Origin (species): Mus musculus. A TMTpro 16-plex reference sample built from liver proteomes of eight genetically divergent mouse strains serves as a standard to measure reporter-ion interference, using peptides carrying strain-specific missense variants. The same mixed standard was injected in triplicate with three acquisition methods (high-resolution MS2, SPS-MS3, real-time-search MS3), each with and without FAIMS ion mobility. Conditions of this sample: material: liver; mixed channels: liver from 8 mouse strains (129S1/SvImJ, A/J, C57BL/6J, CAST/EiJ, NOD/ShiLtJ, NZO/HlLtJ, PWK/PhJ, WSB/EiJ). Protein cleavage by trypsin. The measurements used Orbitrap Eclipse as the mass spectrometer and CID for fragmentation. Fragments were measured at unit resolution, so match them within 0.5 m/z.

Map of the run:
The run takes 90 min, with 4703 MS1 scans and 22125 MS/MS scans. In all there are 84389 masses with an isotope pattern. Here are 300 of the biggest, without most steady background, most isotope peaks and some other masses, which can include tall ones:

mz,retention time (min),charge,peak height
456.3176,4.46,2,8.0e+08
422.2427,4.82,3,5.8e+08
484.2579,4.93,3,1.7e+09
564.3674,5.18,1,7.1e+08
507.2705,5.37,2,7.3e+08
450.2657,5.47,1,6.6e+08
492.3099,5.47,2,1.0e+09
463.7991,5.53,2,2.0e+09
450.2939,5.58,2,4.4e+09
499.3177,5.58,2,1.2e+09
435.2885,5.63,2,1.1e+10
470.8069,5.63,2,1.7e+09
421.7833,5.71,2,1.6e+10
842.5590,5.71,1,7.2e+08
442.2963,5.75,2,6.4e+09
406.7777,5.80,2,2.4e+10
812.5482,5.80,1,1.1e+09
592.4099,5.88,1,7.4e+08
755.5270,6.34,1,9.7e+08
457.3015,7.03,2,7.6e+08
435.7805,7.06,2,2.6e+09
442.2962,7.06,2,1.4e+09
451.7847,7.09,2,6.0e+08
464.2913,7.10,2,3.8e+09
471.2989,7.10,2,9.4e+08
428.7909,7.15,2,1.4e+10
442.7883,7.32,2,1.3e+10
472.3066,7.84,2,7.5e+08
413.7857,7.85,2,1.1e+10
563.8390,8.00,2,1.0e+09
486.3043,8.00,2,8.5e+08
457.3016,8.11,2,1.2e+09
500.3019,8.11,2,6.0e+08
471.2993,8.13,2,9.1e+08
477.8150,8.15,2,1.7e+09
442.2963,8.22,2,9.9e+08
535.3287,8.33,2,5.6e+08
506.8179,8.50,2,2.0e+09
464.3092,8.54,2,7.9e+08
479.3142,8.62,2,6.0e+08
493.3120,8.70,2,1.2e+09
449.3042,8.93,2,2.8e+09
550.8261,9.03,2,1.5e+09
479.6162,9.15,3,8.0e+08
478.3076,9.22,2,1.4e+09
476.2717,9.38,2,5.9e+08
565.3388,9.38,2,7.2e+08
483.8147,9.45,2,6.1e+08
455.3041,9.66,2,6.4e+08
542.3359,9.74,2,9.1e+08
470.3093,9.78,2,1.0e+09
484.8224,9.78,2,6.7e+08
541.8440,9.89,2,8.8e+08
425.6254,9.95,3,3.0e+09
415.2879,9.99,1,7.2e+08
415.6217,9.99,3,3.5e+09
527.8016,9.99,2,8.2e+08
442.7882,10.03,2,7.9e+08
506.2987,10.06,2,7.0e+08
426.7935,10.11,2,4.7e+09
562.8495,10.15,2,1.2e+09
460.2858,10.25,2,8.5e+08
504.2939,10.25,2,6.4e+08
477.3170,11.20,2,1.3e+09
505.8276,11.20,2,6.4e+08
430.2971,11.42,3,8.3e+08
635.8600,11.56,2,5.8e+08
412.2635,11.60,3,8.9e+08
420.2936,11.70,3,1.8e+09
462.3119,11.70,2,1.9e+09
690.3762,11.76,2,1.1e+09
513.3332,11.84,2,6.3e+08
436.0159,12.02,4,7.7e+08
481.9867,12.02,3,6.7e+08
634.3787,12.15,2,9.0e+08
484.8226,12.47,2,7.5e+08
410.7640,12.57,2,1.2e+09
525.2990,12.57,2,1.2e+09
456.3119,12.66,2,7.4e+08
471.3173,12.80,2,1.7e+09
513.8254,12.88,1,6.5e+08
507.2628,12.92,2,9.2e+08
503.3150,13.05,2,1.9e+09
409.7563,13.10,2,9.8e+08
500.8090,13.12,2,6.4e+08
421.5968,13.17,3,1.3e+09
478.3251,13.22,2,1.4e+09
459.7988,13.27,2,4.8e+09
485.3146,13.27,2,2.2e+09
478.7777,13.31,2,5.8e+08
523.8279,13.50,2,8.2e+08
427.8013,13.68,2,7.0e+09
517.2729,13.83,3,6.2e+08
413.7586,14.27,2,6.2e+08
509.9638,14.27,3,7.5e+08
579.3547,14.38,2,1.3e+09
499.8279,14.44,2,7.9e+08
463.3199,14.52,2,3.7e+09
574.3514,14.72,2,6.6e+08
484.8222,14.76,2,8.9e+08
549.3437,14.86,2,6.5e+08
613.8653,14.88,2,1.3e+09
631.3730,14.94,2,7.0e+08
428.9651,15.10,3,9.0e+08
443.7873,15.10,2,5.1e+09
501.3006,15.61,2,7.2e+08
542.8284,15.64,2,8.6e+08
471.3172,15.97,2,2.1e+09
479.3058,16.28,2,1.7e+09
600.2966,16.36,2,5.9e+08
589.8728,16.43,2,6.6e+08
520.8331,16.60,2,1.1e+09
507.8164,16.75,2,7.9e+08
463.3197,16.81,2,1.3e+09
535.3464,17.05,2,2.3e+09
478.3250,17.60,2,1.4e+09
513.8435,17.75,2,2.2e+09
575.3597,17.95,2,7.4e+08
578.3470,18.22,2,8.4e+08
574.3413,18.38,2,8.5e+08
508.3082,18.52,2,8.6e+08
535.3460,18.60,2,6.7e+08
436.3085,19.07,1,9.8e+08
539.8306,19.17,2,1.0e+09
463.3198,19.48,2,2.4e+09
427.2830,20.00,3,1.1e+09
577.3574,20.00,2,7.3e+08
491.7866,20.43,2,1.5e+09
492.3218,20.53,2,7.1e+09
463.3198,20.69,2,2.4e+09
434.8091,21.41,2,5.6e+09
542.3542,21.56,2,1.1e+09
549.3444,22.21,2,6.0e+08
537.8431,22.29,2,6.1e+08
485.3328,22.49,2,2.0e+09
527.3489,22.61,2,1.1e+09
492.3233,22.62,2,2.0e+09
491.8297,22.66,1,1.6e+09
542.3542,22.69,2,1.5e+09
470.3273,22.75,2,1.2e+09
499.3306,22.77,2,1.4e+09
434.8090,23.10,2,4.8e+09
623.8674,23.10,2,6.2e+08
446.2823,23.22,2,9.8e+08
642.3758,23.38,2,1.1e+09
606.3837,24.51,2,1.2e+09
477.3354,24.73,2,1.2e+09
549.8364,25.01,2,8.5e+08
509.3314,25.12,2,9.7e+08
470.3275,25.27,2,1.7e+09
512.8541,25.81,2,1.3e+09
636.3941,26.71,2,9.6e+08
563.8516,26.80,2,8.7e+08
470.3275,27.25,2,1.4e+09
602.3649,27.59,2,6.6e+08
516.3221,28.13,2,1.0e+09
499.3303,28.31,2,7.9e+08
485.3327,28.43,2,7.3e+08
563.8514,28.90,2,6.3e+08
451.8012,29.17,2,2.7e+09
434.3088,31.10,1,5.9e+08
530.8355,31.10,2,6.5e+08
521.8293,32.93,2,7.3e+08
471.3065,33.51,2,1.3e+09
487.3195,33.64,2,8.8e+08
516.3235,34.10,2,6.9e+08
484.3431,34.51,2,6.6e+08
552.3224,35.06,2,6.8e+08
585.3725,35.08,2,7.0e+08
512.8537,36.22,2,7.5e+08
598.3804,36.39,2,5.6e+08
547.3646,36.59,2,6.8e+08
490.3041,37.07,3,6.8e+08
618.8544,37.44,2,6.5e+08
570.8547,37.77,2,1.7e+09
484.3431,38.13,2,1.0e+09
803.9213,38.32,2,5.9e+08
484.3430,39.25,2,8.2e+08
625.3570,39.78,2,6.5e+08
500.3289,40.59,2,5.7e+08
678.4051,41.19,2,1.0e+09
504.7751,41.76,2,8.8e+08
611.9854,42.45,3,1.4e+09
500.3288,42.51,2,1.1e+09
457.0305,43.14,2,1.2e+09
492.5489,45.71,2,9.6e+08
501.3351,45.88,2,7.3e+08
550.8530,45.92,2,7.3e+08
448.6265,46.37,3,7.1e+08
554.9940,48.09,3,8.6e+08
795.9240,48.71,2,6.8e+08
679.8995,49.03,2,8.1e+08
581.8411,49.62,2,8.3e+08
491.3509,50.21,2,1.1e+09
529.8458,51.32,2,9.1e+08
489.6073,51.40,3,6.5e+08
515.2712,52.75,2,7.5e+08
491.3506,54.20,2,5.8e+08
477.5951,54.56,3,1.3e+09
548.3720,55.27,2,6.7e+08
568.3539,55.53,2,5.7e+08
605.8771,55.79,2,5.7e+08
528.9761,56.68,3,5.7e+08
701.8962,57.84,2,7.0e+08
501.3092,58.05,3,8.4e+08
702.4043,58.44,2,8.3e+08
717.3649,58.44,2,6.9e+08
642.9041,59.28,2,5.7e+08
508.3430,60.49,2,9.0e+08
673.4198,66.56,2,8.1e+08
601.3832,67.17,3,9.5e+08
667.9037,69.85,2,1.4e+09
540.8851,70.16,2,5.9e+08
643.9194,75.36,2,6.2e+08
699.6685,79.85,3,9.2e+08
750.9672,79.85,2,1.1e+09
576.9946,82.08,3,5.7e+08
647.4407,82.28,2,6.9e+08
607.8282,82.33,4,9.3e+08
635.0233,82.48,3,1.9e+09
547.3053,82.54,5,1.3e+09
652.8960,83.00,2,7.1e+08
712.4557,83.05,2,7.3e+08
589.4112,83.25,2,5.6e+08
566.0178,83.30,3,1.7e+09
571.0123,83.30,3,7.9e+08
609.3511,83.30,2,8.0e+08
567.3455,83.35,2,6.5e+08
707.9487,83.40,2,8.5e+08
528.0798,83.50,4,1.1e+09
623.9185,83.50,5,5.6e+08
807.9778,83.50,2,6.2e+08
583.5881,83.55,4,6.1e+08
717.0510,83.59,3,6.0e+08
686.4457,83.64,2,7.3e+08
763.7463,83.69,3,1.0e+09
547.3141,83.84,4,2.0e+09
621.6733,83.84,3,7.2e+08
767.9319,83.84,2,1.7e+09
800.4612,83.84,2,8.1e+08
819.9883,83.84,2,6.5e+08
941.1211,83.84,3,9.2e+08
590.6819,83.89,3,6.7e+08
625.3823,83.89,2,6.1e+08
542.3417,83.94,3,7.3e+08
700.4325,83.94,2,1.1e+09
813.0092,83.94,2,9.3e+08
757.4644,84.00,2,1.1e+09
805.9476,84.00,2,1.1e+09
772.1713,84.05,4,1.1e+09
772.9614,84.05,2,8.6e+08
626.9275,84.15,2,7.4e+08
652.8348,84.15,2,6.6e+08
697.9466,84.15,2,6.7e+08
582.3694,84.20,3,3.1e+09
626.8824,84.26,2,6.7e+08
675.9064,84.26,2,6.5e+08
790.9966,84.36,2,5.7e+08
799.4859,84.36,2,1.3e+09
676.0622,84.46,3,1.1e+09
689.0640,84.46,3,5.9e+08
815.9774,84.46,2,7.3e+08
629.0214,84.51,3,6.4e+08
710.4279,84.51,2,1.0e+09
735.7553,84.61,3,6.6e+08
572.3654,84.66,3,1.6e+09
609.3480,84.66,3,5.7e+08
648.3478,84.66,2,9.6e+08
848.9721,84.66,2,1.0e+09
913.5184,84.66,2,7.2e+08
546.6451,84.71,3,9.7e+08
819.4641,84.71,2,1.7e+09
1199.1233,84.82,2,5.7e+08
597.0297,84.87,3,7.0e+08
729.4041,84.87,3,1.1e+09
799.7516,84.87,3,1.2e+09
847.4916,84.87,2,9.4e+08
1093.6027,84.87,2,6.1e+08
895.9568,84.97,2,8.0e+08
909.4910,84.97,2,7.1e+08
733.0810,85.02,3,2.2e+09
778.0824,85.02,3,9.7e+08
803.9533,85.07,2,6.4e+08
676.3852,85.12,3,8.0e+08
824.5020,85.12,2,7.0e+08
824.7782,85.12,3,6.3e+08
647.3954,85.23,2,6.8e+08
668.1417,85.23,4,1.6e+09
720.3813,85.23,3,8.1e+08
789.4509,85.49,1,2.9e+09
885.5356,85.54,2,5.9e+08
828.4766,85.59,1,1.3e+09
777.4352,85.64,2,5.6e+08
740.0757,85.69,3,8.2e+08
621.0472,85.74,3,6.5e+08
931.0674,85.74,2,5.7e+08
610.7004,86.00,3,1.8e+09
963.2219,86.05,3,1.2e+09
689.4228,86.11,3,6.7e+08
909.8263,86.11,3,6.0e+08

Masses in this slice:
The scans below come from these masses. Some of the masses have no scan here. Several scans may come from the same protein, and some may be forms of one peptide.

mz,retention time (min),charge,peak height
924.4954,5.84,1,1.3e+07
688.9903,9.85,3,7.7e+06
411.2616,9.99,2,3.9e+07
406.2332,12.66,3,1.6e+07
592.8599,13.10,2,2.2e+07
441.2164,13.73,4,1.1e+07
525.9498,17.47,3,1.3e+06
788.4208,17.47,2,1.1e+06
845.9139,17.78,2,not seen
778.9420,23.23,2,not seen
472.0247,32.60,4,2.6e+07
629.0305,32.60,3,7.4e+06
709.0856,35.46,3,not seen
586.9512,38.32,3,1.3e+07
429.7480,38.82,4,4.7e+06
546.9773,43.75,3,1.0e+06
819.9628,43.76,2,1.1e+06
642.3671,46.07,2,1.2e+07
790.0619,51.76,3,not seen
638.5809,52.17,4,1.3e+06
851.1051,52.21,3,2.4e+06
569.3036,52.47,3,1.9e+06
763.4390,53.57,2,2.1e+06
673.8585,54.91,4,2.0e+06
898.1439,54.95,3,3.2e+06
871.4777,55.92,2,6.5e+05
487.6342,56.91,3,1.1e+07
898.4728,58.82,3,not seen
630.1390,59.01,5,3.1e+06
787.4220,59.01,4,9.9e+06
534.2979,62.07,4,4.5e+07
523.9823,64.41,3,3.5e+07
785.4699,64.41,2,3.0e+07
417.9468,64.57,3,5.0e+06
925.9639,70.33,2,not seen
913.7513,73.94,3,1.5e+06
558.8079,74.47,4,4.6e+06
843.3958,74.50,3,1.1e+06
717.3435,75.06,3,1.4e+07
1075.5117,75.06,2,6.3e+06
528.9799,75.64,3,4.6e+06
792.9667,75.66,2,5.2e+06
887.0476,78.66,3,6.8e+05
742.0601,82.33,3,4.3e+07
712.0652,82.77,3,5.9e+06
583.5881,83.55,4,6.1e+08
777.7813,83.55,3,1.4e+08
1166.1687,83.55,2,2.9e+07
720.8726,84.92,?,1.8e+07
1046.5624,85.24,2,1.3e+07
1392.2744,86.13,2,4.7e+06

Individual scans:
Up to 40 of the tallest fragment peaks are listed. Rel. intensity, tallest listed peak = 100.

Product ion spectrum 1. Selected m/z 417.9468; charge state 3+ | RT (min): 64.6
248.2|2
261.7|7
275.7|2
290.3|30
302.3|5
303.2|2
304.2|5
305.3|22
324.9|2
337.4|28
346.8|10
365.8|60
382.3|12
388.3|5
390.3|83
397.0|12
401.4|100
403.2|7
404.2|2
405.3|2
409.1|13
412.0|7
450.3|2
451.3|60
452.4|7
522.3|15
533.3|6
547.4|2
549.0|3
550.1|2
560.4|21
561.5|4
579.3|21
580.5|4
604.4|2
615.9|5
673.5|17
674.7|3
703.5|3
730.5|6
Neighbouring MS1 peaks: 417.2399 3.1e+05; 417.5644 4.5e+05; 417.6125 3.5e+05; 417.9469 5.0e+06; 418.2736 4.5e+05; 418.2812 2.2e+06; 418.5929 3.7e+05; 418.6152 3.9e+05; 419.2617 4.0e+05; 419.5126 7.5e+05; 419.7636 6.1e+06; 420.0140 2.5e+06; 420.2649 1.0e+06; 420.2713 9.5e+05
Proposed sequence: [TMTpro]-ALAIGAK[TMTpro]
Match probability: 65%
Other contenders: [TMTpro]-ALALGAK[TMTpro] (confidence 35%)
The sequence fits with Ile and with Leu.
Protein: Multifunctional protein CAD (Cad, B2RQC6) (or a close relative)
Ions assigned (first sequence):
261.7 → y2(2+)
290.3 → y3(2+)
337.4 → b4(2+)
346.8 → y4(2+)
365.8 → b5(2+)
382.3 → y5(2+)
401.4 → b6(2+)
451.3 → y1
452.4 → y1 isotope
522.3 → y2
560.4 → b3
561.5 → b3 isotope
579.3 → y3
673.5 → b4
674.7 → b4 isotope
730.5 → b5

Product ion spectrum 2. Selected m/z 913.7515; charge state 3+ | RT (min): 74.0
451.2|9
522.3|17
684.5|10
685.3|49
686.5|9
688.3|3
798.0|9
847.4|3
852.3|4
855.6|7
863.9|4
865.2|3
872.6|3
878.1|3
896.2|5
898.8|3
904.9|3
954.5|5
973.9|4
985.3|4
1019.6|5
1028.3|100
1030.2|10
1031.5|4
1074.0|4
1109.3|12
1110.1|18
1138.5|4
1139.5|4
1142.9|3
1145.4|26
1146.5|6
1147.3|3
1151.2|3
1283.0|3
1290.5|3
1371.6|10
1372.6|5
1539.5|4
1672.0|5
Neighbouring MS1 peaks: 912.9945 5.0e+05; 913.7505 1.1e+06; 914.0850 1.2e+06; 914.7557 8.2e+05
Proposed sequence: EPTMQWQEDPEPEDENVYAK[TMTpro]
Match probability: 90%
Protein: NADH dehydrogenase [ubiquinone] 1 beta subcomplex subunit 11, mitochondrial (Ndufb11, O09111)
Ions assigned:
451.2 → y1
522.3 → y2
685.3 → y3
798.0 → y11(2+)
855.6 → y12(2+)
1028.3 → b17(2+)
1030.2 → b8
1109.3 → b18(2+)
1145.4 → b9
1146.5 → b9 isotope
1371.6 → b11
1372.6 → b11 isotope

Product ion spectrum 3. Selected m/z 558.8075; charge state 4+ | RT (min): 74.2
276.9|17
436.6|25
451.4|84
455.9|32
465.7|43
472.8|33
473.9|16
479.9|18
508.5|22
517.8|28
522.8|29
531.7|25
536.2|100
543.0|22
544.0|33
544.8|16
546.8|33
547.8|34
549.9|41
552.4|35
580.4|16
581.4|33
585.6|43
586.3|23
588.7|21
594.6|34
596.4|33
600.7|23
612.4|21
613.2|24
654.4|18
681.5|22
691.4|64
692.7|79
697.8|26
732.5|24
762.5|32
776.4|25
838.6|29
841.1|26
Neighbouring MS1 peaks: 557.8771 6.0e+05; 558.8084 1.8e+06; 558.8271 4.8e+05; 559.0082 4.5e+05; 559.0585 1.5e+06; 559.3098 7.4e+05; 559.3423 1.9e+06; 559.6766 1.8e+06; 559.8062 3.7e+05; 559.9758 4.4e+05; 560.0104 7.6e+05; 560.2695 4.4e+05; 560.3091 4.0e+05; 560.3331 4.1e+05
Proposed sequence: no peptide assigned

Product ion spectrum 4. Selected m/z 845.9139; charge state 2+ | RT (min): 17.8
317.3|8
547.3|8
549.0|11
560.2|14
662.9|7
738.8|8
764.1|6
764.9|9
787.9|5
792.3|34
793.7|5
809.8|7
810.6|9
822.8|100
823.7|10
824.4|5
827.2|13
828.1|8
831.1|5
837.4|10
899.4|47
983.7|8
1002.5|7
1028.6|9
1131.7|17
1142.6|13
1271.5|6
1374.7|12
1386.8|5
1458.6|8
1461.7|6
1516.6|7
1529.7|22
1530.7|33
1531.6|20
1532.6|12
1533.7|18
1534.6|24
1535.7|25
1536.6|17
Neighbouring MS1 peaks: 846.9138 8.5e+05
Proposed sequence: [TMTpro]-S[Formyl]ENEPIENEAAR
Match probability: 90%
Protein: Succinate--CoA ligase [GDP-forming] subunit beta, mitochondrial (Suclg2, Q9Z2I8)
Ions assigned:
317.3 → y3
560.2 → y5
792.3 → b4
899.4 → y8
1002.5 → b6
1028.6 → y9
1131.7 → b7
1142.6 → y10
1271.5 → y11
1374.7 → b9
1516.6 → b11

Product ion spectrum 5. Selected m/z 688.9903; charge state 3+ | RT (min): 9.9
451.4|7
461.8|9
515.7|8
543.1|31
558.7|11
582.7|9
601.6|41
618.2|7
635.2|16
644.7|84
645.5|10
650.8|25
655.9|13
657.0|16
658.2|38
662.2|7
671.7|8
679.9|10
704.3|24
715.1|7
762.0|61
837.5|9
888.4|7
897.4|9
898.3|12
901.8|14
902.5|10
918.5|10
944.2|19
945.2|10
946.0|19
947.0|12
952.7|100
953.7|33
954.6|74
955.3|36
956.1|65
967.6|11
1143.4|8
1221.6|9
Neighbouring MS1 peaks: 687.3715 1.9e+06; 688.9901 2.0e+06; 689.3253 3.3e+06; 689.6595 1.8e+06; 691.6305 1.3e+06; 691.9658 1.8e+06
Proposed sequence: [TMTpro]-K[TMTpro]GQGGAGAGDDEEED and a sodium ion in place of a proton (+21.982 Da), position not fixed by the fragments
Match probability: 40%
Protein: Small ribosomal subunit protein uS4 (Rps9, Q6ZWN5), if the peptide is right
Ions assigned:
461.8 → b3(2+)
543.1 → y4
582.7 → b7(2+)
618.2 → b8(2+)
658.2 → y5
704.3 → b10(2+)
762.0 → b11(2+)
955.3 → b14(2+)
1143.4 → y12

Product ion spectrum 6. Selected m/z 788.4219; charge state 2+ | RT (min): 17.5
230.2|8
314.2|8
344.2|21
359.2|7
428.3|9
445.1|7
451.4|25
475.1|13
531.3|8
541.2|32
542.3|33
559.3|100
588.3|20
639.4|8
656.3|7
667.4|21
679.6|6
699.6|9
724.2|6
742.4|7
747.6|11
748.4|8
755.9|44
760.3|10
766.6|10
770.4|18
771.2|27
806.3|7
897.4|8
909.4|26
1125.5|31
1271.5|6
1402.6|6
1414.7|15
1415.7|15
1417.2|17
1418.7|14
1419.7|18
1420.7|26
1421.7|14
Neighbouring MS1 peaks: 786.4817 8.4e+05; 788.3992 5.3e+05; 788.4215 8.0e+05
Proposed sequence: [TMTpro]-STSVDDTDK[TMTpro]
Match probability: 95%
Protein: Cordon-bleu protein-like 1 (Cobll1, Q3UMF0)
Ions assigned:
451.4 → y1
475.1 → b2-18
542.3 → y7(2+)
667.4 → y3
679.6 → b4
897.4 → y5
909.4 → b6
1125.5 → b8

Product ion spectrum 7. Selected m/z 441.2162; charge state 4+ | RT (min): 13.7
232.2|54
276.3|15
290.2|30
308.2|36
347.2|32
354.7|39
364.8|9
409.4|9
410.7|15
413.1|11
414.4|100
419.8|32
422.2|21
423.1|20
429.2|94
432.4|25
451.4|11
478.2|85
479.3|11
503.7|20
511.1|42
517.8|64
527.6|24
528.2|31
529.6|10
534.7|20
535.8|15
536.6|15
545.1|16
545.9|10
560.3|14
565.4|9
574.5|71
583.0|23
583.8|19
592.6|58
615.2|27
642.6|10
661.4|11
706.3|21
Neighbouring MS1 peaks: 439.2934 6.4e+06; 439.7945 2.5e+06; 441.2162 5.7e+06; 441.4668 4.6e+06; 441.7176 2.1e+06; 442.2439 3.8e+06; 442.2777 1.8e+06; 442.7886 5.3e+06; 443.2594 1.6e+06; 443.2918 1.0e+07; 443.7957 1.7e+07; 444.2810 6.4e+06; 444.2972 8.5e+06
Proposed sequence: [TMTpro]-HHEYYLHMDGR
Match probability: 99%
Protein: ATP-binding cassette sub-family D member 3 (Abcd3, P55096)
Ions assigned:
232.2 → y2
290.2 → b2(2+)
308.2 → y5(2+)
347.2 → y3
354.7 → b3(2+)
364.8 → y6(2+)
414.4 → a1
429.2 → b7(3+)
478.2 → y4
479.3 → y4 isotope
511.1 → b9(3+)
517.8 → b5(2+)
528.2 → y8(2+)
565.4 → b6-18(2+)
574.5 → b6(2+)
592.6 → y9(2+)
615.2 → y5

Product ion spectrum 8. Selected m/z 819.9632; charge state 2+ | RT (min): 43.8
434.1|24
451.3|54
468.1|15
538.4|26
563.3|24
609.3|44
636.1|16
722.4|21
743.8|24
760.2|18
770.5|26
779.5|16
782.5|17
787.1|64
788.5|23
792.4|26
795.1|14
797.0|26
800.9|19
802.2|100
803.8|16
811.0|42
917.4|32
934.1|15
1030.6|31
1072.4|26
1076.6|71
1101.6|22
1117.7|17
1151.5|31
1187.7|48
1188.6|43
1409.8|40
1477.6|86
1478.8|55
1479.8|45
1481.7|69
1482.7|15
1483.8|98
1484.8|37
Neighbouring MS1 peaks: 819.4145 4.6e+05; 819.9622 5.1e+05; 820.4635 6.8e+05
Proposed sequence: [TMTpro]-ET[Formyl]PQEIASK[TMTpro]
Match probability: 90%
Protein: Sorbitol dehydrogenase (Sord, Q64442)
Ions assigned:
434.1 → b1
451.3 → y1
538.4 → y2
563.3 → b2
609.3 → y3
722.4 → y4
770.5 → b4-18
788.5 → b4
811.0 → parent-18(2+)
917.4 → b5
1030.6 → b6
1076.6 → y7
1101.6 → b7

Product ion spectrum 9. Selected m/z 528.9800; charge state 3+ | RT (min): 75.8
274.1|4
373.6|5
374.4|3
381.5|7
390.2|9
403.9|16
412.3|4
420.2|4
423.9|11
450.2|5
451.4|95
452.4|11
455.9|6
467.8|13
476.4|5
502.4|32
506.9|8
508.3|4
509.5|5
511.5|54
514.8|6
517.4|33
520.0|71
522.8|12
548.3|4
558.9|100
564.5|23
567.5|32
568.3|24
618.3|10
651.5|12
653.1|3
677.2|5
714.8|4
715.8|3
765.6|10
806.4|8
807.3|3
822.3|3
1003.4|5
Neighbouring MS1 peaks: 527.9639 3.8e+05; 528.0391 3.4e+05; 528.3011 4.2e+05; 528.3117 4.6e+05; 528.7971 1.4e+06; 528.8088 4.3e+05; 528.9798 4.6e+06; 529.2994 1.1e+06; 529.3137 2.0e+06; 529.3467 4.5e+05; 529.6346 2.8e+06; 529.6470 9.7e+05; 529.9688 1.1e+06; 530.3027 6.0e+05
Proposed sequence: [TMTpro]-VC[Carbamidomethyl]LEQSLK[TMTpro]
Match probability: 99%
Protein: Estradiol 17 beta-dehydrogenase 5 (Akr1c6, P70694)
Ions assigned:
390.2 → y4(2+)
403.9 → b4(2+)
451.4 → y1
452.4 → y1 isotope
467.8 → b5(2+)
502.4 → b6-18(2+) or y6-18(2+)
511.5 → y6(2+) or b6(2+)
558.9 → b7-18(2+)
564.5 → y2
567.5 → b7(2+)
651.5 → y3
806.4 → b4
807.3 → b4 isotope

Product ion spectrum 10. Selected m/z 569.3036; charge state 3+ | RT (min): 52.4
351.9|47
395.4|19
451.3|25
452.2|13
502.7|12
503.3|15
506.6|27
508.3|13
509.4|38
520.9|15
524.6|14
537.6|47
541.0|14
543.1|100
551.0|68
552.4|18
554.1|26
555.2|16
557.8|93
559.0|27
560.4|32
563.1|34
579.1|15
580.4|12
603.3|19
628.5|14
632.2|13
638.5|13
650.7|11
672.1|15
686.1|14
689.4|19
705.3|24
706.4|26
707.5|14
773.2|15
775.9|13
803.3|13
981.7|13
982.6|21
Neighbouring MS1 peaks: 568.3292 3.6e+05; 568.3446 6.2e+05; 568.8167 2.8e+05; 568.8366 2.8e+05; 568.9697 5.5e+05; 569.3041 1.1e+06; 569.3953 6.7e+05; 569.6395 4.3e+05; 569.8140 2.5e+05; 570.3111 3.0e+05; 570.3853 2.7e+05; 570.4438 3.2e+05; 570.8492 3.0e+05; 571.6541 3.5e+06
Proposed sequence: [TMTpro]-GIQVSNNGPCLGSR
Match probability: 90%
Protein: Long-chain-fatty-acid--CoA ligase 1 (Acsl1, P41216)
Ions assigned:
351.9 → b4(2+)
502.7 → y10(2+)
509.4 → b7(2+)
537.6 → b8(2+)
552.4 → y11(2+)
603.3 → b3
632.2 → y6
689.4 → y7
803.3 → y8

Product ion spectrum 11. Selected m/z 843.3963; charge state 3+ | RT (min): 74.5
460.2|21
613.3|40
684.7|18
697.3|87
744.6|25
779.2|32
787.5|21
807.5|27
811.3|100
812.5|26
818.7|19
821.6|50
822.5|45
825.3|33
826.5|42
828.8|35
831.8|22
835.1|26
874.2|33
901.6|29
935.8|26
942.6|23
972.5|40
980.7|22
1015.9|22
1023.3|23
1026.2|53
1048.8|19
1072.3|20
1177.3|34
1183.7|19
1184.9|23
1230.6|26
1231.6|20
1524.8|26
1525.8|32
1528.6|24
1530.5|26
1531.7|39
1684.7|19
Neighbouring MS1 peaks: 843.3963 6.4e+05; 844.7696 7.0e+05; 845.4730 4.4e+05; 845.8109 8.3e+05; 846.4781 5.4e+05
Proposed sequence: [TMTpro]-TYGC[Carbamidomethyl]SPEMYYQPTSVGEVR
Match probability: 90%
Protein: L-gulonolactone oxidase (Gulo, P58710)
Ions assigned:
460.2 → y4
697.3 → b9(2+)
779.2 → b10(2+)
826.5 → y8-18
828.8 → y14(2+)
972.5 → y9
980.7 → y17(2+)
1026.2 → b15-18(2+)
1177.3 → b18(2+)
1230.6 → b8
1231.6 → b8 isotope
1684.7 → b11

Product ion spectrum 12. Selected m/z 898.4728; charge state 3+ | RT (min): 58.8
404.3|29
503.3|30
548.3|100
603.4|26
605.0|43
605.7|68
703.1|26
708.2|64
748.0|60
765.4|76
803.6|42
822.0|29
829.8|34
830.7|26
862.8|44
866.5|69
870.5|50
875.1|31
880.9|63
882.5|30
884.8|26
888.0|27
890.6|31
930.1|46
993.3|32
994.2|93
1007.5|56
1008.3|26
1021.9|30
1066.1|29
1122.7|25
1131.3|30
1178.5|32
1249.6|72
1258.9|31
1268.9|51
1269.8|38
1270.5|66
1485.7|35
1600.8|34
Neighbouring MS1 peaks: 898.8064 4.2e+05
Proposed sequence: [TMTpro]-QVAGPLHSN[Deamidated]GVEYEAQGAEK[TMTpro]
Match probability: 55%
Protein: Sodium-coupled neutral amino acid transporter 4 (Slc38a4, Q8R1S9), if the peptide is right
Ions assigned:
603.4 → b3
708.2 → y4
748.0 → b12(2+)
829.8 → b13(2+)
870.5 → b6
884.8 → b14-18(2+)
993.3 → b16(2+)
1007.5 → b7
1021.9 → b17(2+)
1131.3 → y19(2+)

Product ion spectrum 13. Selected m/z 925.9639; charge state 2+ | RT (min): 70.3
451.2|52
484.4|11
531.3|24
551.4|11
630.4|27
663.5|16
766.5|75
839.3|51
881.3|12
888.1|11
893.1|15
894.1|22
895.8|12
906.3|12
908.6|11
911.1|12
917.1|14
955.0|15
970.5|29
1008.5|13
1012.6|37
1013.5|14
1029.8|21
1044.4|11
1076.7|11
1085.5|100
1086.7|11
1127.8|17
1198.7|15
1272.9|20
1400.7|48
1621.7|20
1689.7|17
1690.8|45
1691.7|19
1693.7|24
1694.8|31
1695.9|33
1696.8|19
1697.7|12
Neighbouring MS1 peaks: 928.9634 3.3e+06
Proposed sequence: [TMTpro]-GYQADMDWEK[TMTpro]
Match probability: 99%
Protein: Aldehyde oxidase 3 (Aox3, G3X982)
Ions assigned:
451.2 → y1
766.5 → y3
839.3 → b5
917.1 → parent-18(2+)
970.5 → b6
1012.6 → y5
1013.5 → y5 isotope
1085.5 → b7
1086.7 → b7 isotope
1198.7 → y7
1400.7 → b9

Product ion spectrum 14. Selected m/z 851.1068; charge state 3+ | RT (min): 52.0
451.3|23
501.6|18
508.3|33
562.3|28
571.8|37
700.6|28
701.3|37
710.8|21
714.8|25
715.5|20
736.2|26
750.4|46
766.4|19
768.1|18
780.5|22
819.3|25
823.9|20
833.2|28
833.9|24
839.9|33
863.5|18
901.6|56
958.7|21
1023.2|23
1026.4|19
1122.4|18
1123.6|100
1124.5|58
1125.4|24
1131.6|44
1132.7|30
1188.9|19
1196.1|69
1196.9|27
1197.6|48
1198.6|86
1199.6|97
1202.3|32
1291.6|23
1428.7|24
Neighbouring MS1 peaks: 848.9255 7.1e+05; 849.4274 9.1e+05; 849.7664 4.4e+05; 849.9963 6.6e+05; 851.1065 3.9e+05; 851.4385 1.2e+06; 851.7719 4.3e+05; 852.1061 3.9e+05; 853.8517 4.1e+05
Proposed sequence: [TMTpro]-PVC[Carbamidomethyl]NQVEC[Carbamidomethyl]HPYLNQGK[TMTpro]
Match probability: 99%
Protein: Estradiol 17 beta-dehydrogenase 5 (Akr1c6, P70694)
Ions assigned:
451.3 → y1
508.3 → y2
562.3 → y7(2+)
710.8 → y9(2+)
714.8 → b9(2+)
750.4 → y4
766.4 → y10-18(2+)
863.5 → y5
901.6 → b12(2+)
958.7 → b13(2+)
1026.4 → y6 or y14(2+)
1123.6 → y7
1124.5 → y7 isotope
1131.6 → b7
1132.7 → b7 isotope
1291.6 → b8
1428.7 → b9

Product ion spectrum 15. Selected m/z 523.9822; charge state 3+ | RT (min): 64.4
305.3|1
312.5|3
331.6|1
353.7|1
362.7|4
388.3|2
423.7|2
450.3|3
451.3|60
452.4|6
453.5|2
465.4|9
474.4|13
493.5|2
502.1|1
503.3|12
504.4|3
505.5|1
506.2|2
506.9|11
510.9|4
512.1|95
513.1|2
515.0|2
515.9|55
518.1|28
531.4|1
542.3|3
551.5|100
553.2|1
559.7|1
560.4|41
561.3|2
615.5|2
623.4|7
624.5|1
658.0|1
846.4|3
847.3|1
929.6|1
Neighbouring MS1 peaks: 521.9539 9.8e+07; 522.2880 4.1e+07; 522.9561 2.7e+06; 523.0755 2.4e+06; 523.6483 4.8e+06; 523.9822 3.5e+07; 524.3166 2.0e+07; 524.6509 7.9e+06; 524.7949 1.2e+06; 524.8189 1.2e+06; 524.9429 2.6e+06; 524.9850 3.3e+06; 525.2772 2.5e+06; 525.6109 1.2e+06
Proposed sequence: [TMTpro]-LIDAETTAK[TMTpro]
Match probability: 95%
Protein: Triokinase/FMN cyclase (Tkfc, Q8VC30)
Ions assigned:
312.5 → y3(2+)
362.7 → y4(2+)
451.3 → y1
452.4 → y1 isotope
465.4 → b6-18(2+)
474.4 → b6(2+)
503.3 → a2
515.9 → b7-18(2+)
518.1 → parent-18(3+)
551.5 → b8-18(2+)
560.4 → b8(2+)
623.4 → y3
624.5 → y3 isotope
846.4 → b5
847.3 → b5 isotope

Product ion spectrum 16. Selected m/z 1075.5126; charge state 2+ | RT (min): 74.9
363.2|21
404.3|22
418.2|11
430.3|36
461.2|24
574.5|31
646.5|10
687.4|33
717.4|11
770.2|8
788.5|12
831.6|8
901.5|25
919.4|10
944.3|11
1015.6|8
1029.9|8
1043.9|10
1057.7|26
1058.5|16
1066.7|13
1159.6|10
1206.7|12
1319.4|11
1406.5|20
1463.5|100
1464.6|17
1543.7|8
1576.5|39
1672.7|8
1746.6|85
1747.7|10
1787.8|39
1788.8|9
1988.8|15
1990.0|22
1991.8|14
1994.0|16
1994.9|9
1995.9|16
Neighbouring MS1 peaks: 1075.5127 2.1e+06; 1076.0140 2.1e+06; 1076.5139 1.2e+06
Proposed sequence: [TMTpro]-VGLIGSC[Carbamidomethyl]TNSSYEDMGR
Match probability: 99%
Protein: Aconitate hydratase, mitochondrial (Aco2, Q99KI0)
Ions assigned:
363.2 → y3
404.3 → b1
461.2 → b2 or y4-17
574.5 → b3
687.4 → b4
770.2 → y6
831.6 → b6
944.3 → y8
1066.7 → parent-18(2+)
1159.6 → y10
1206.7 → b9
1319.4 → y11
1406.5 → y12
1463.5 → y13
1464.6 → y13 isotope
1543.7 → b12
1576.5 → y14
1746.6 → y16
1747.7 → y16 isotope
1787.8 → b14
1788.8 → b14 isotope

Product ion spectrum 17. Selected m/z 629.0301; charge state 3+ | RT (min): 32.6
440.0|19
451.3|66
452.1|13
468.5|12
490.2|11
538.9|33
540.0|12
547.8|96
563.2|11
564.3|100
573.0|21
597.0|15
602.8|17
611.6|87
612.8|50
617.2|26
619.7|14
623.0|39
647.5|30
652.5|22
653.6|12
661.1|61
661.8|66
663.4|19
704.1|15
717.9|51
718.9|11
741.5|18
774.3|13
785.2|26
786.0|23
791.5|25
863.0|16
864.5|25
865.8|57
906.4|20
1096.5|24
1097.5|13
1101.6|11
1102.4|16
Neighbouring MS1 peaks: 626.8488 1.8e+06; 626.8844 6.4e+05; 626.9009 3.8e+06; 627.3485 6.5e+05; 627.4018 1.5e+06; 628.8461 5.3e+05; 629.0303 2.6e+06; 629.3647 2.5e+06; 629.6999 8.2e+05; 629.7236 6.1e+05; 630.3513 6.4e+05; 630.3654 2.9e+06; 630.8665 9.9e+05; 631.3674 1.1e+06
Proposed sequence: [TMTpro]-LAHDHTDQVIK[TMTpro]
Match probability: 99%
Protein: Cytochrome P450 4A12A (Cyp4a12a, Q91WL5) (or a close relative)
Ions assigned:
440.0 → b5(2+)
451.3 → y1
452.1 → y1 isotope
490.2 → b6(2+)
538.9 → b7-18(2+)
547.8 → b7(2+)
564.3 → y2
573.0 → y7(2+)
602.8 → b8-18(2+)
611.6 → b8(2+)
623.0 → parent-18(3+)
652.5 → b9-18(2+)
661.8 → b9(2+)
663.4 → y3
717.9 → b10(2+)
741.5 → b4
791.5 → y4
906.4 → y5

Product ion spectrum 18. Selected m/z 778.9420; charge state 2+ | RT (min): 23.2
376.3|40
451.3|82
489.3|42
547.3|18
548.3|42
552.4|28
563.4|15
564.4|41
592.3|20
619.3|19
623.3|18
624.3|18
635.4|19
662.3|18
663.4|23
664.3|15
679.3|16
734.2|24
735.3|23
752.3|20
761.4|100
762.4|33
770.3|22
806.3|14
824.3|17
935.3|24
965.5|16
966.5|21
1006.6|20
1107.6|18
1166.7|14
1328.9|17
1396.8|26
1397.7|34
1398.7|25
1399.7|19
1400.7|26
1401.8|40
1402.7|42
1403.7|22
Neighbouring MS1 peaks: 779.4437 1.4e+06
Proposed sequence: [TMTpro]-SAEAAAEATK[TMTpro]
Match probability: 99%
Protein: Triokinase/FMN cyclase (Tkfc, Q8VC30)
Ions assigned:
451.3 → y1
552.4 → y2
564.4 → a3
592.3 → b3
623.3 → y3
635.4 → a4
663.4 → b4
965.5 → y7

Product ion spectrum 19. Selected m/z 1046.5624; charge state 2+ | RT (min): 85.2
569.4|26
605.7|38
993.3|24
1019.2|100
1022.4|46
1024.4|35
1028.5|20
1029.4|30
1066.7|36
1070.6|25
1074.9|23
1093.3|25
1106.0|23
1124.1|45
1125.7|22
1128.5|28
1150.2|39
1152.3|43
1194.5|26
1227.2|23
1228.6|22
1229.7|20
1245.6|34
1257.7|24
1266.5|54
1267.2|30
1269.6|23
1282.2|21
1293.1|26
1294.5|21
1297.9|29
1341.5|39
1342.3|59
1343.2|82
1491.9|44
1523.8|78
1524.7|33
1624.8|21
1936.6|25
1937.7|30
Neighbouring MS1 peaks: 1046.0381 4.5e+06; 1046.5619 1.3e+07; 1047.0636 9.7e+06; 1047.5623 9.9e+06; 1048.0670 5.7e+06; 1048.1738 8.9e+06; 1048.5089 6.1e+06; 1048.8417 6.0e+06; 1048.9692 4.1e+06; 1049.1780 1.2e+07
Proposed sequence: [TMTpro]-YTPEQVAMATVTALHR
Match probability: 90%
Protein: Fructose-bisphosphate aldolase B (Aldob, Q91Y97)
Ions assigned:
569.4 → b2
1022.4 → b6
1070.6 → y10
1093.3 → b7
1297.9 → y12
1523.8 → y14
1524.7 → y14 isotope
1624.8 → y15

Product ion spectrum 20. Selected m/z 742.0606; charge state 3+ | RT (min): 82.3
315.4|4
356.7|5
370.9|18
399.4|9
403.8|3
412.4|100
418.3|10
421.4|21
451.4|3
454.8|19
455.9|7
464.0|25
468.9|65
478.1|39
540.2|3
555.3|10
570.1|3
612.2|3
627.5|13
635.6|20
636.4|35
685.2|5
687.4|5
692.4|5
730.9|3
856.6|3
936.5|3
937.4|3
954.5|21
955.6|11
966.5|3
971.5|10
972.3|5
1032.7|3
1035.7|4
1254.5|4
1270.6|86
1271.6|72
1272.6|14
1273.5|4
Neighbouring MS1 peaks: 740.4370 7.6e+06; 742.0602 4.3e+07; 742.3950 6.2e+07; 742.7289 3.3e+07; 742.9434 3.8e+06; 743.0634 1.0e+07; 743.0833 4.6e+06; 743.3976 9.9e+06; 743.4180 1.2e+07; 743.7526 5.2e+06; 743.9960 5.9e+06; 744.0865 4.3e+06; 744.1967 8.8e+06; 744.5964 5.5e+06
Proposed sequence: [TMTpro]-IHGQTIPSDGNIFTYTR
Match probability: 99%
Protein: Aldehyde dehydrogenase, cytosolic 1 (Aldh1a7, O35945)
Ions assigned:
370.9 → b4(2+)
412.4 → b5-18(2+)
418.3 → b1
421.4 → b5(2+)
468.9 → b6-18(2+)
478.1 → b6(2+)
540.2 → y4
555.3 → b2
570.1 → b8(2+)
627.5 → b9(2+)
635.6 → y11(2+)
687.4 → y5
692.4 → y12(2+)
936.5 → b6-18
937.4 → b6-18 isotope
954.5 → b6 or y8-17
971.5 → y8
972.3 → y8 isotope
1270.6 → y11
1271.6 → y11 isotope

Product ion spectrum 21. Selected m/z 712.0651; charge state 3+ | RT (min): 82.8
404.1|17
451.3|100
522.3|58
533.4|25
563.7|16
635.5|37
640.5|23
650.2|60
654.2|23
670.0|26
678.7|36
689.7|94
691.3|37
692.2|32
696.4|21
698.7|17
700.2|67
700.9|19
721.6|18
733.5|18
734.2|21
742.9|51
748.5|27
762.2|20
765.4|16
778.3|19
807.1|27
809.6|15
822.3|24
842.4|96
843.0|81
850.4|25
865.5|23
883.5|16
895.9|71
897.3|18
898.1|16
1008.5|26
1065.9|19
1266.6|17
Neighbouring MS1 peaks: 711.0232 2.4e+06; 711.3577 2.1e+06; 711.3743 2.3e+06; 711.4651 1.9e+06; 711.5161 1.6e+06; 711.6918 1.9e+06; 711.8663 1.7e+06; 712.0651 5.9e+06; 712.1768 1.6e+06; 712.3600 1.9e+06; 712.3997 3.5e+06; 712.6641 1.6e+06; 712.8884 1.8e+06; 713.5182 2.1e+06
Proposed sequence: [TMTpro]-VFVTSGLGGM[Oxidation]SGAQAK[TMTpro]
Match probability: 99%
Protein: Urocanate hydratase (Uroc1, Q8VC12)
Ions assigned:
404.1 → b1
451.3 → y1
522.3 → y2
533.4 → b8(2+) or b2-18
563.7 → y9(2+)
635.5 → b10(2+)
650.2 → y3 or b3
670.0 → b11-18(2+)
678.7 → b11(2+)
721.6 → y4
742.9 → y13(2+) or b13(2+)
778.3 → y5
807.1 → b14(2+)
842.4 → b15(2+)
865.5 → y6
1008.5 → b7

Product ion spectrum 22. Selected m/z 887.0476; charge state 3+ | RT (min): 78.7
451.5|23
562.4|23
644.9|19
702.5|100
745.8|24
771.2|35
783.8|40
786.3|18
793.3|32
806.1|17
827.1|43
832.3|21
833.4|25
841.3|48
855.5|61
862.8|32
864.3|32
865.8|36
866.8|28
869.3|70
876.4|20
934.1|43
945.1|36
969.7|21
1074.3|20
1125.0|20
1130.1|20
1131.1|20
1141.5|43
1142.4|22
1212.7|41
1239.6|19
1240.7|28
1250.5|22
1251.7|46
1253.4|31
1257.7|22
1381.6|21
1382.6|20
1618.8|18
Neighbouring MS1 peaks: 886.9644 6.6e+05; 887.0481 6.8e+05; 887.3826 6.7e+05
Proposed sequence: [TMTpro]-YNTASYFDDHPNHPFTDEY plus a sodium ion in place of a proton (+21.982 Da), site not determined
Match probability: 40%
Protein: 3-alpha-hydroxysteroid dehydrogenase type 1 (Akr1c14, Q91WT7), if the peptide is right
Ions assigned:
562.4 → y9-18(2+)
745.8 → y12-18(2+)
793.3 → y6
827.1 → b18(3+)
841.3 → b5
865.8 → b12(2+)
934.1 → b13(2+)
1141.5 → y9
1142.4 → y9 isotope
1239.6 → b18(2+)
1381.6 → b9
1382.6 → b9 isotope

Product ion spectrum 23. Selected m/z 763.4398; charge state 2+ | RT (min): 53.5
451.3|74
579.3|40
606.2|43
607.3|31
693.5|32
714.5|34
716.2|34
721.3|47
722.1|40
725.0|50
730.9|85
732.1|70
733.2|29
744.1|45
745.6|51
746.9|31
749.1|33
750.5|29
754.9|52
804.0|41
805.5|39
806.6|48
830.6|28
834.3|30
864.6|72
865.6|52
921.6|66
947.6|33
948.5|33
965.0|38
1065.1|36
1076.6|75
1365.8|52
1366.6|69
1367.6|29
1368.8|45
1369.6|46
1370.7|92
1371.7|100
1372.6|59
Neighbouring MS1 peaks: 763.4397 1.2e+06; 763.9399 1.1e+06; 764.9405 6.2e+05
Proposed sequence: [TMTpro]-ADDDIIQK[TMTpro]
Match probability: 75%
Protein: Cordon-bleu protein-like 1 (Cobll1, Q3UMF0), if the peptide is right
Ions assigned:
451.3 → y1
579.3 → y2
606.2 → b3
721.3 → b4
805.5 → y4
834.3 → b5

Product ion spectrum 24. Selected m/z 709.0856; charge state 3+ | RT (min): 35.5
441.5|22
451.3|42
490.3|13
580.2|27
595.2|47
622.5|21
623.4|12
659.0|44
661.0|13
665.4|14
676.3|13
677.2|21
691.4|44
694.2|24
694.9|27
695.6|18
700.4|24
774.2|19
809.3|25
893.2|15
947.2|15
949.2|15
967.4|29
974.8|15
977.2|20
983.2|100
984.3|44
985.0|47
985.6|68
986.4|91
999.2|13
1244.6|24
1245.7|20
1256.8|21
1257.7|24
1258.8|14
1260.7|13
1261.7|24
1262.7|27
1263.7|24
Proposed sequence: [TMTpro]-SGK[TMTpro]PPLQN[Deamidated]NEK[TMTpro]
Match probability: 70%
Other contenders: [TMTpro]-SGK[TMTpro]PPLQNN[Deamidated]EK[TMTpro] (confidence 30%)
Too few site-determining ions to place the modification firmly.
Protein: ATP-binding cassette sub-family D member 3 (Abcd3, P55096)
Ions assigned (first sequence):
441.5 → b3(2+)
451.3 → y1
580.2 → y2
595.2 → b6(2+)
659.0 → b7(2+)
676.3 → y3-18
677.2 → y3-17
694.2 → y3
809.3 → y4
1244.6 → y8
1245.7 → y8 isotope

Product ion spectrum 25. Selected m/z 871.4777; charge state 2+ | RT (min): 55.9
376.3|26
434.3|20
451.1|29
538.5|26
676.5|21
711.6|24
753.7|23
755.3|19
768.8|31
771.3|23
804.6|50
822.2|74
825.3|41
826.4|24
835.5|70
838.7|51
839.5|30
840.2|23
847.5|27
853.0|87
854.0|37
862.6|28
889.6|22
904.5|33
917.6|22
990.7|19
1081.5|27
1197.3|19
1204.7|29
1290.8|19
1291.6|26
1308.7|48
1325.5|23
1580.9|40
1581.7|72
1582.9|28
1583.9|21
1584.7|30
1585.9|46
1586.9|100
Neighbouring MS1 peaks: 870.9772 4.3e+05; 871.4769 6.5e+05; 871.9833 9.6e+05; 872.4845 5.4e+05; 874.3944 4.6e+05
Proposed sequence: [TMTpro]-ELEQIGDDSK[TMTpro]
Match probability: 99%
Protein: Cingulin (Cgn, P59242)
Ions assigned:
434.3 → b1
538.5 → y2
676.5 → b3
804.6 → b4
825.3 → y5
826.4 → y5 isotope
862.6 → parent-18(2+)
889.6 → a5
917.6 → b5
1204.7 → b8
1290.8 → y9-18
1291.6 → b9
1308.7 → y9

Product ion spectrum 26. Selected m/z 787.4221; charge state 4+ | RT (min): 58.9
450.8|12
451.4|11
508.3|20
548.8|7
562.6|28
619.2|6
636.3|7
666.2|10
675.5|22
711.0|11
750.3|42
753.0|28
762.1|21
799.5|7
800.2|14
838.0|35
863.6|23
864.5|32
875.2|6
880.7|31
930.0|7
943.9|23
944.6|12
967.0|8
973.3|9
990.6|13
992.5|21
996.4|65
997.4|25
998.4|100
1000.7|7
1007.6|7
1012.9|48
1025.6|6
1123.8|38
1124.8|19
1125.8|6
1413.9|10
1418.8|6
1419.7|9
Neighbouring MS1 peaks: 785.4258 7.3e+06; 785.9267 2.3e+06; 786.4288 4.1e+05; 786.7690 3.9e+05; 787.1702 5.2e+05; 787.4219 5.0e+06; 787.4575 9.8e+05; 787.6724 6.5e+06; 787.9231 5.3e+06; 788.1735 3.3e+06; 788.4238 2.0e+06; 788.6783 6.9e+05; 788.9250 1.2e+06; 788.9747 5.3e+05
Relative to scan 14, the neutral mass is about 595.36 Da heavier. Recurring here: scan 14's y1, y2, y5, y7, y7(2+) and y9(2+). Shifted by that mass, divided by the ion's charge: scan 14's b9(2+) to 1012.9 (b11(2+) here).
Proposed sequence: [TMTpro]-YK[TMTpro]PVC[Carbamidomethyl]NQVEC[Carbamidomethyl]HPYLNQGK[TMTpro]
Match probability: 99%
Protein: Estradiol 17 beta-dehydrogenase 5 (Akr1c6, P70694)
Ions assigned:
450.8 → b2(2+)
451.4 → y1
508.3 → y2
548.8 → b4(2+)
562.6 → y7(2+)
636.3 → y3
675.5 → b11(3+)
711.0 → y9(2+)
750.3 → y4 or b7(2+)
762.1 → b13(3+)
799.5 → b8(2+)
838.0 → b15(3+)
863.6 → y5
880.7 → b16(3+)
943.9 → b10(2+)
1012.9 → b11(2+)
1123.8 → y7
1124.8 → y7 isotope

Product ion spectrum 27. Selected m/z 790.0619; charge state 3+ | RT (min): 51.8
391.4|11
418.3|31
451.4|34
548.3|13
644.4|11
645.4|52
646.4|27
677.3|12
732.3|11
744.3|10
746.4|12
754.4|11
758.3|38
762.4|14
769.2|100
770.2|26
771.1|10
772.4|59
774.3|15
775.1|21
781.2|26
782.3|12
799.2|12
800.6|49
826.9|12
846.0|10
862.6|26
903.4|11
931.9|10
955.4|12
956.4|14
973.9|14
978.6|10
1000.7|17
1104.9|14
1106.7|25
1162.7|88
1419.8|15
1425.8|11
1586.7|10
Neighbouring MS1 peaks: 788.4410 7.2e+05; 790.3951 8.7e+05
Proposed sequence: [TMTpro]-SDFDPGQDT[Formyl]YQHPPK[TMTpro]
Match probability: 35%
Protein: Aconitate hydratase, mitochondrial (Aco2, Q99KI0), if the peptide is right
Ions assigned:
451.4 → y1
548.3 → y2
645.4 → y3
646.4 → y3 isotope
769.2 → b4
770.2 → b4 isotope
800.6 → y11(2+)
862.6 → b12(2+)
931.9 → y13(2+)
1586.7 → b11

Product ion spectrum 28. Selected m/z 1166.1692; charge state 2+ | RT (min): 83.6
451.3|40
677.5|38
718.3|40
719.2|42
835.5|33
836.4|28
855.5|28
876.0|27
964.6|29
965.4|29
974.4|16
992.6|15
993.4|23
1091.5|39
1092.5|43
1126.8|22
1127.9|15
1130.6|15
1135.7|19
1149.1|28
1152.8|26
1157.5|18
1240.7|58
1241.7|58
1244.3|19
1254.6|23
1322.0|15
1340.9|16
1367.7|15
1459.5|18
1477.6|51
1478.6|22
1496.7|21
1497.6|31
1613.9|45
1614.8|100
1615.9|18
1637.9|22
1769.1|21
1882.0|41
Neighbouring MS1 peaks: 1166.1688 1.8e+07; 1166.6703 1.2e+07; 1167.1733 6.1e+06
Proposed sequence: [TMTpro]-ALNDHHVYLEGTLLK[TMTpro]
Match probability: 99%
Protein: Fructose-bisphosphate aldolase B (Aldob, Q91Y97)
Ions assigned:
451.3 → y1
677.5 → y3
718.3 → b4
835.5 → y5
855.5 → b5
964.6 → y6
974.4 → b6-18
992.6 → b6
1091.5 → b7
1240.7 → y8
1254.6 → b8
1367.7 → b9
1496.7 → b10
1613.9 → y11
1637.9 → b12-17

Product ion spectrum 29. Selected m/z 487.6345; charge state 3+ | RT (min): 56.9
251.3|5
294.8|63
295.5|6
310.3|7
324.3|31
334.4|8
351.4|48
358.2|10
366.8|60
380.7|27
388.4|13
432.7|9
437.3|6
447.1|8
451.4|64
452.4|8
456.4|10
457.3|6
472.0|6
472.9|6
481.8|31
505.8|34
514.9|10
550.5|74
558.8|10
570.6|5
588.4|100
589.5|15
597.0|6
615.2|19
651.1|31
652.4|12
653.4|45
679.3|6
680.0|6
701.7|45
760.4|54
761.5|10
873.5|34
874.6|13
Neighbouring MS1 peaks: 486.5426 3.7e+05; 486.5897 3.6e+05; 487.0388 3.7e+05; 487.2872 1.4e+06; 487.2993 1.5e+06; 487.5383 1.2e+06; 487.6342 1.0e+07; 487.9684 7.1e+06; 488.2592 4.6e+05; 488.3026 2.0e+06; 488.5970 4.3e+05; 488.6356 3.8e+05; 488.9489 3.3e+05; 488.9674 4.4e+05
Proposed sequence: [TMTpro]-MNPIIHK[TMTpro]
Match probability: 95%
Protein: Tryptophan 2,3-dioxygenase (Tdo2, P48776)
Ions assigned:
294.8 → y2(2+)
351.4 → y3(2+)
380.7 → b4(2+)
437.3 → b5(2+)
451.4 → y1
452.4 → y1 isotope
456.4 → y5(2+)
481.8 → parent-18(3+)
505.8 → b6(2+)
550.5 → b2
588.4 → y2
589.5 → y2 isotope
760.4 → b4
761.5 → b4 isotope
873.5 → b5
874.6 → b5 isotope

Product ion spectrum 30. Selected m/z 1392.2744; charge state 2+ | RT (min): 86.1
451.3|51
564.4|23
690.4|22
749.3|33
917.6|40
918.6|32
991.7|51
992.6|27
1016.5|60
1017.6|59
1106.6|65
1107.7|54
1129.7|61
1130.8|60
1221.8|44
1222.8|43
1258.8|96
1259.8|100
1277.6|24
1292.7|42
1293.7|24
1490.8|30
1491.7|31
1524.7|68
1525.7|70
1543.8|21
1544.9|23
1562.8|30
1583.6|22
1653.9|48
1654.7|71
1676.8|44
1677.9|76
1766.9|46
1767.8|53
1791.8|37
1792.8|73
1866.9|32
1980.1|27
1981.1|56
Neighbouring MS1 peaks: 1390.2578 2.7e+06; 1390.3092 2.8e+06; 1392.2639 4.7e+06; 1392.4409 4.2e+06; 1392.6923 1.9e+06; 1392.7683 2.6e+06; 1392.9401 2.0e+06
Proposed sequence: [TMTpro]-GAGVTLNVLEMTADDLENALK[TMTpro] at M+1
Match probability: 85%
Protein: UDP-glucuronosyltransferase 1A9 (Ugt1a9, Q62452) (or a close relative)
Ions assigned:
451.3 → y1
564.4 → y2
690.4 → b5
749.3 → y4
917.6 → b7
991.7 → y6
992.6 → y6 isotope
1016.5 → b8
1106.6 → y7
1107.7 → y7 isotope
1129.7 → b9
1221.8 → y8
1258.8 → b10
1292.7 → y9
1293.7 → y9 isotope
1490.8 → b12
1491.7 → b12 isotope
1524.7 → y11
1525.7 → y11 isotope
1543.8 → b13-18
1544.9 → b13-17
1653.9 → y12
1676.8 → b14
1766.9 → y13
1767.8 → y13 isotope
1791.8 → b15
1980.1 → y15

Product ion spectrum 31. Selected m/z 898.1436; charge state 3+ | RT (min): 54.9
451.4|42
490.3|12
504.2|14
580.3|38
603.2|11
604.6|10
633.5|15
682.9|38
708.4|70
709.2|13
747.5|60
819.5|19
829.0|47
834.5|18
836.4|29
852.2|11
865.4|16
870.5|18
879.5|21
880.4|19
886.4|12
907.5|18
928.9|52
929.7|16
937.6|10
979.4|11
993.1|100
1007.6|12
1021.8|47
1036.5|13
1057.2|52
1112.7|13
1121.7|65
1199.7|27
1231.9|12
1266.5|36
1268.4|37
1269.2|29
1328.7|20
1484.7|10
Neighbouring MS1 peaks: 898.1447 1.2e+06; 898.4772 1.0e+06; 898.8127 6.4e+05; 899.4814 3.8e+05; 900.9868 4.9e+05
Proposed sequence: [TMTpro]-QVAGPLHSNGVEYEAQGAEK[TMTpro]
Match probability: 99%
Protein: Sodium-coupled neutral amino acid transporter 4 (Slc38a4, Q8R1S9)
Ions assigned:
451.4 → y1
504.2 → b7(2+) or a2
580.3 → y2
603.2 → b3
633.5 → b10(2+)
682.9 → b11(2+)
708.4 → y4
709.2 → y4 isotope
747.5 → b12(2+)
829.0 → b13(2+)
834.5 → y13-18(2+)
836.4 → y5
870.5 → b6
907.5 → y6
928.9 → b15(2+)
993.1 → b16(2+)
1007.6 → b7
1021.8 → b17(2+)
1036.5 → y7
1057.2 → b18(2+)
1112.7 → b19-18(2+)
1121.7 → b19(2+)
1199.7 → y8
1328.7 → y9
1484.7 → y11

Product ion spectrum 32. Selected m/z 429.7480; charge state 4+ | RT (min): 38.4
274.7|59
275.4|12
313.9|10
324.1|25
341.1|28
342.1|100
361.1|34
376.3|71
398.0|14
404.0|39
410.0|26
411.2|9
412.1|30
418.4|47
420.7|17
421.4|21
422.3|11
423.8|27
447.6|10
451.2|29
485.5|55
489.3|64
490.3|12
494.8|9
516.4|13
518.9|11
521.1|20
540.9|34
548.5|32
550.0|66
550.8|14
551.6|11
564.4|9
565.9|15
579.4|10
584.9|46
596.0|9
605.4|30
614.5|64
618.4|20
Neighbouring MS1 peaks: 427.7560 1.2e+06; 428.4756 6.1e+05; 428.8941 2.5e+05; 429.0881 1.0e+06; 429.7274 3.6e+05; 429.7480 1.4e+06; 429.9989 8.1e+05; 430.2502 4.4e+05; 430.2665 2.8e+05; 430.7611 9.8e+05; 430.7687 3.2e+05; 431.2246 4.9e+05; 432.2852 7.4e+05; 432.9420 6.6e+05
Proposed sequence: [TMTpro]-ALEEFHHPK[TMTpro]
Match probability: 99%
Protein: Hydroxylysine kinase (Hykk, Q5U5V2)
Ions assigned:
376.3 → b1
412.1 → y4(2+)
451.2 → y1
485.5 → y5(2+)
489.3 → b2
490.3 → b2 isotope
516.4 → b6(2+)
548.5 → y2
550.0 → y6(2+)
584.9 → b7(2+)
614.5 → y7(2+)
618.4 → b3

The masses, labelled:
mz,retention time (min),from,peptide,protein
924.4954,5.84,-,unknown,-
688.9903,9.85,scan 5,[TMTpro]-K[TMTpro]GQGGAGAGDDEEED with a sodium ion in place of a proton (+21.982 Da) (unlocalised) (only a guess),"Rps9, if the peptide is right"
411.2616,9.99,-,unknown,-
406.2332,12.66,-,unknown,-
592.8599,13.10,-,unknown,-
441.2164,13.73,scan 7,[TMTpro]-HHEYYLHMDGR,Abcd3
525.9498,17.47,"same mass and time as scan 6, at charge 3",[TMTpro]-STSVDDTDK[TMTpro],Cobll1
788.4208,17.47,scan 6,[TMTpro]-STSVDDTDK[TMTpro],Cobll1
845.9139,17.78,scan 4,[TMTpro]-S[Formyl]ENEPIENEAAR,Suclg2
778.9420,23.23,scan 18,[TMTpro]-SAEAAAEATK[TMTpro],Tkfc
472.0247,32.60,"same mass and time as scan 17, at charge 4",[TMTpro]-LAHDHTDQVIK[TMTpro],Cyp4a12a (or a close relative)
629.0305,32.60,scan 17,[TMTpro]-LAHDHTDQVIK[TMTpro],Cyp4a12a (or a close relative)
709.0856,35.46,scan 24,[TMTpro]-SGK[TMTpro]PPLQN[Deamidated]NEK[TMTpro] (site uncertain),Abcd3
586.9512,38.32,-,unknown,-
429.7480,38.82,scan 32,[TMTpro]-ALEEFHHPK[TMTpro],Hykk
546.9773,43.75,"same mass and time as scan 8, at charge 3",[TMTpro]-ET[Formyl]PQEIASK[TMTpro],Sord
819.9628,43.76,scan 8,[TMTpro]-ET[Formyl]PQEIASK[TMTpro],Sord
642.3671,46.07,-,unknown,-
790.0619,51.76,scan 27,[TMTpro]-SDFDPGQDT[Formyl]YQHPPK[TMTpro] (only a guess),"Aco2, if the peptide is right"
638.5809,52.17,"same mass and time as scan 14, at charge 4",[TMTpro]-PVC[Carbamidomethyl]NQVEC[Carbamidomethyl]HPYLNQGK[TMTpro],Akr1c6
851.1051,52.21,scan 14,[TMTpro]-PVC[Carbamidomethyl]NQVEC[Carbamidomethyl]HPYLNQGK[TMTpro],Akr1c6
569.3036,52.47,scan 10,[TMTpro]-GIQVSNNGPCLGSR,Acsl1
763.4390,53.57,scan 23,[TMTpro]-ADDDIIQK[TMTpro] (uncertain),"Cobll1, if the peptide is right"
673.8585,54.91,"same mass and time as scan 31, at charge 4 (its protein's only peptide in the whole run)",[TMTpro]-QVAGPLHSNGVEYEAQGAEK[TMTpro],Slc38a4 (rests on one peptide)
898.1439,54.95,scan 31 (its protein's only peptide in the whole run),[TMTpro]-QVAGPLHSNGVEYEAQGAEK[TMTpro],Slc38a4 (rests on one peptide)
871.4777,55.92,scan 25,[TMTpro]-ELEQIGDDSK[TMTpro],Cgn
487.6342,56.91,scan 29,[TMTpro]-MNPIIHK[TMTpro],Tdo2
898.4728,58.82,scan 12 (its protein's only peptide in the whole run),[TMTpro]-QVAGPLHSN[Deamidated]GVEYEAQGAEK[TMTpro] (uncertain),"Slc38a4, if the peptide is right (rests on one peptide)"
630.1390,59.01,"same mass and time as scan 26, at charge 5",[TMTpro]-YK[TMTpro]PVC[Carbamidomethyl]NQVEC[Carbamidomethyl]HPYLNQGK[TMTpro],Akr1c6
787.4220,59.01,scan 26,[TMTpro]-YK[TMTpro]PVC[Carbamidomethyl]NQVEC[Carbamidomethyl]HPYLNQGK[TMTpro],Akr1c6
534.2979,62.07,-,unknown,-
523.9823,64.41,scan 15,[TMTpro]-LIDAETTAK[TMTpro],Tkfc
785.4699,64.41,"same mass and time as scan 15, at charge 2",[TMTpro]-LIDAETTAK[TMTpro],Tkfc
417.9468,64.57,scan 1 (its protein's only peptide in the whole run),[TMTpro]-ALAIGAK[TMTpro] (I or L uncertain),Cad (or a close relative) (rests on one peptide)
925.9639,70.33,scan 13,[TMTpro]-GYQADMDWEK[TMTpro],Aox3
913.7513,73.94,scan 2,EPTMQWQEDPEPEDENVYAK[TMTpro],Ndufb11
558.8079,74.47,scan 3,unknown,-
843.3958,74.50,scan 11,[TMTpro]-TYGC[Carbamidomethyl]SPEMYYQPTSVGEVR,Gulo
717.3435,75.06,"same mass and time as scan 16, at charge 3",[TMTpro]-VGLIGSC[Carbamidomethyl]TNSSYEDMGR,Aco2
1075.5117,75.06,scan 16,[TMTpro]-VGLIGSC[Carbamidomethyl]TNSSYEDMGR,Aco2
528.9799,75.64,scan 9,[TMTpro]-VC[Carbamidomethyl]LEQSLK[TMTpro],Akr1c6
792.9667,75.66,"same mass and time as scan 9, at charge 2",[TMTpro]-VC[Carbamidomethyl]LEQSLK[TMTpro],Akr1c6
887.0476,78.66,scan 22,"[TMTpro]-YNTASYFDDHPNHPFTDEY plus a sodium ion in place of a proton (+21.982 Da), site not determined (only a guess)","Akr1c14, if the peptide is right"
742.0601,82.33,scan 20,[TMTpro]-IHGQTIPSDGNIFTYTR,Aldh1a7
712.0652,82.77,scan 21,[TMTpro]-VFVTSGLGGM[Oxidation]SGAQAK[TMTpro],Uroc1
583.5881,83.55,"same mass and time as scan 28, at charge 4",[TMTpro]-ALNDHHVYLEGTLLK[TMTpro],Aldob
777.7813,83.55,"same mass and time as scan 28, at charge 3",[TMTpro]-ALNDHHVYLEGTLLK[TMTpro],Aldob
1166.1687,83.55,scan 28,[TMTpro]-ALNDHHVYLEGTLLK[TMTpro],Aldob
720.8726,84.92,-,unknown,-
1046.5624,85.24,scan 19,[TMTpro]-YTPEQVAMATVTALHR,Aldob
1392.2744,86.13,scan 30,[TMTpro]-GAGVTLNVLEMTADDLENALK[TMTpro] at M+1,Ugt1a9 (or a close relative)

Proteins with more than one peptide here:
- Scans 7 and 24: 2 peptides of ATP-binding cassette sub-family D member 3 (Abcd3, P55096). These scans cover residues 40-50 and 632-642 of its 659 residues.
- Scans 9, 14 and 26: 3 peptides of Estradiol 17 beta-dehydrogenase 5 (Akr1c6, P70694). These scans cover residues 97-104 and 184-201 of its 323 residues.
- Scans 15 and 18: 2 peptides of Triokinase/FMN cyclase (Tkfc, Q8VC30). These scans cover residues 326-334 and 526-535 of its 578 residues.
- Scans 19 and 28: 2 peptides of Fructose-bisphosphate aldolase B (Aldob, Q91Y97). These scans cover residues 216-230 and 244-259 of its 364 residues.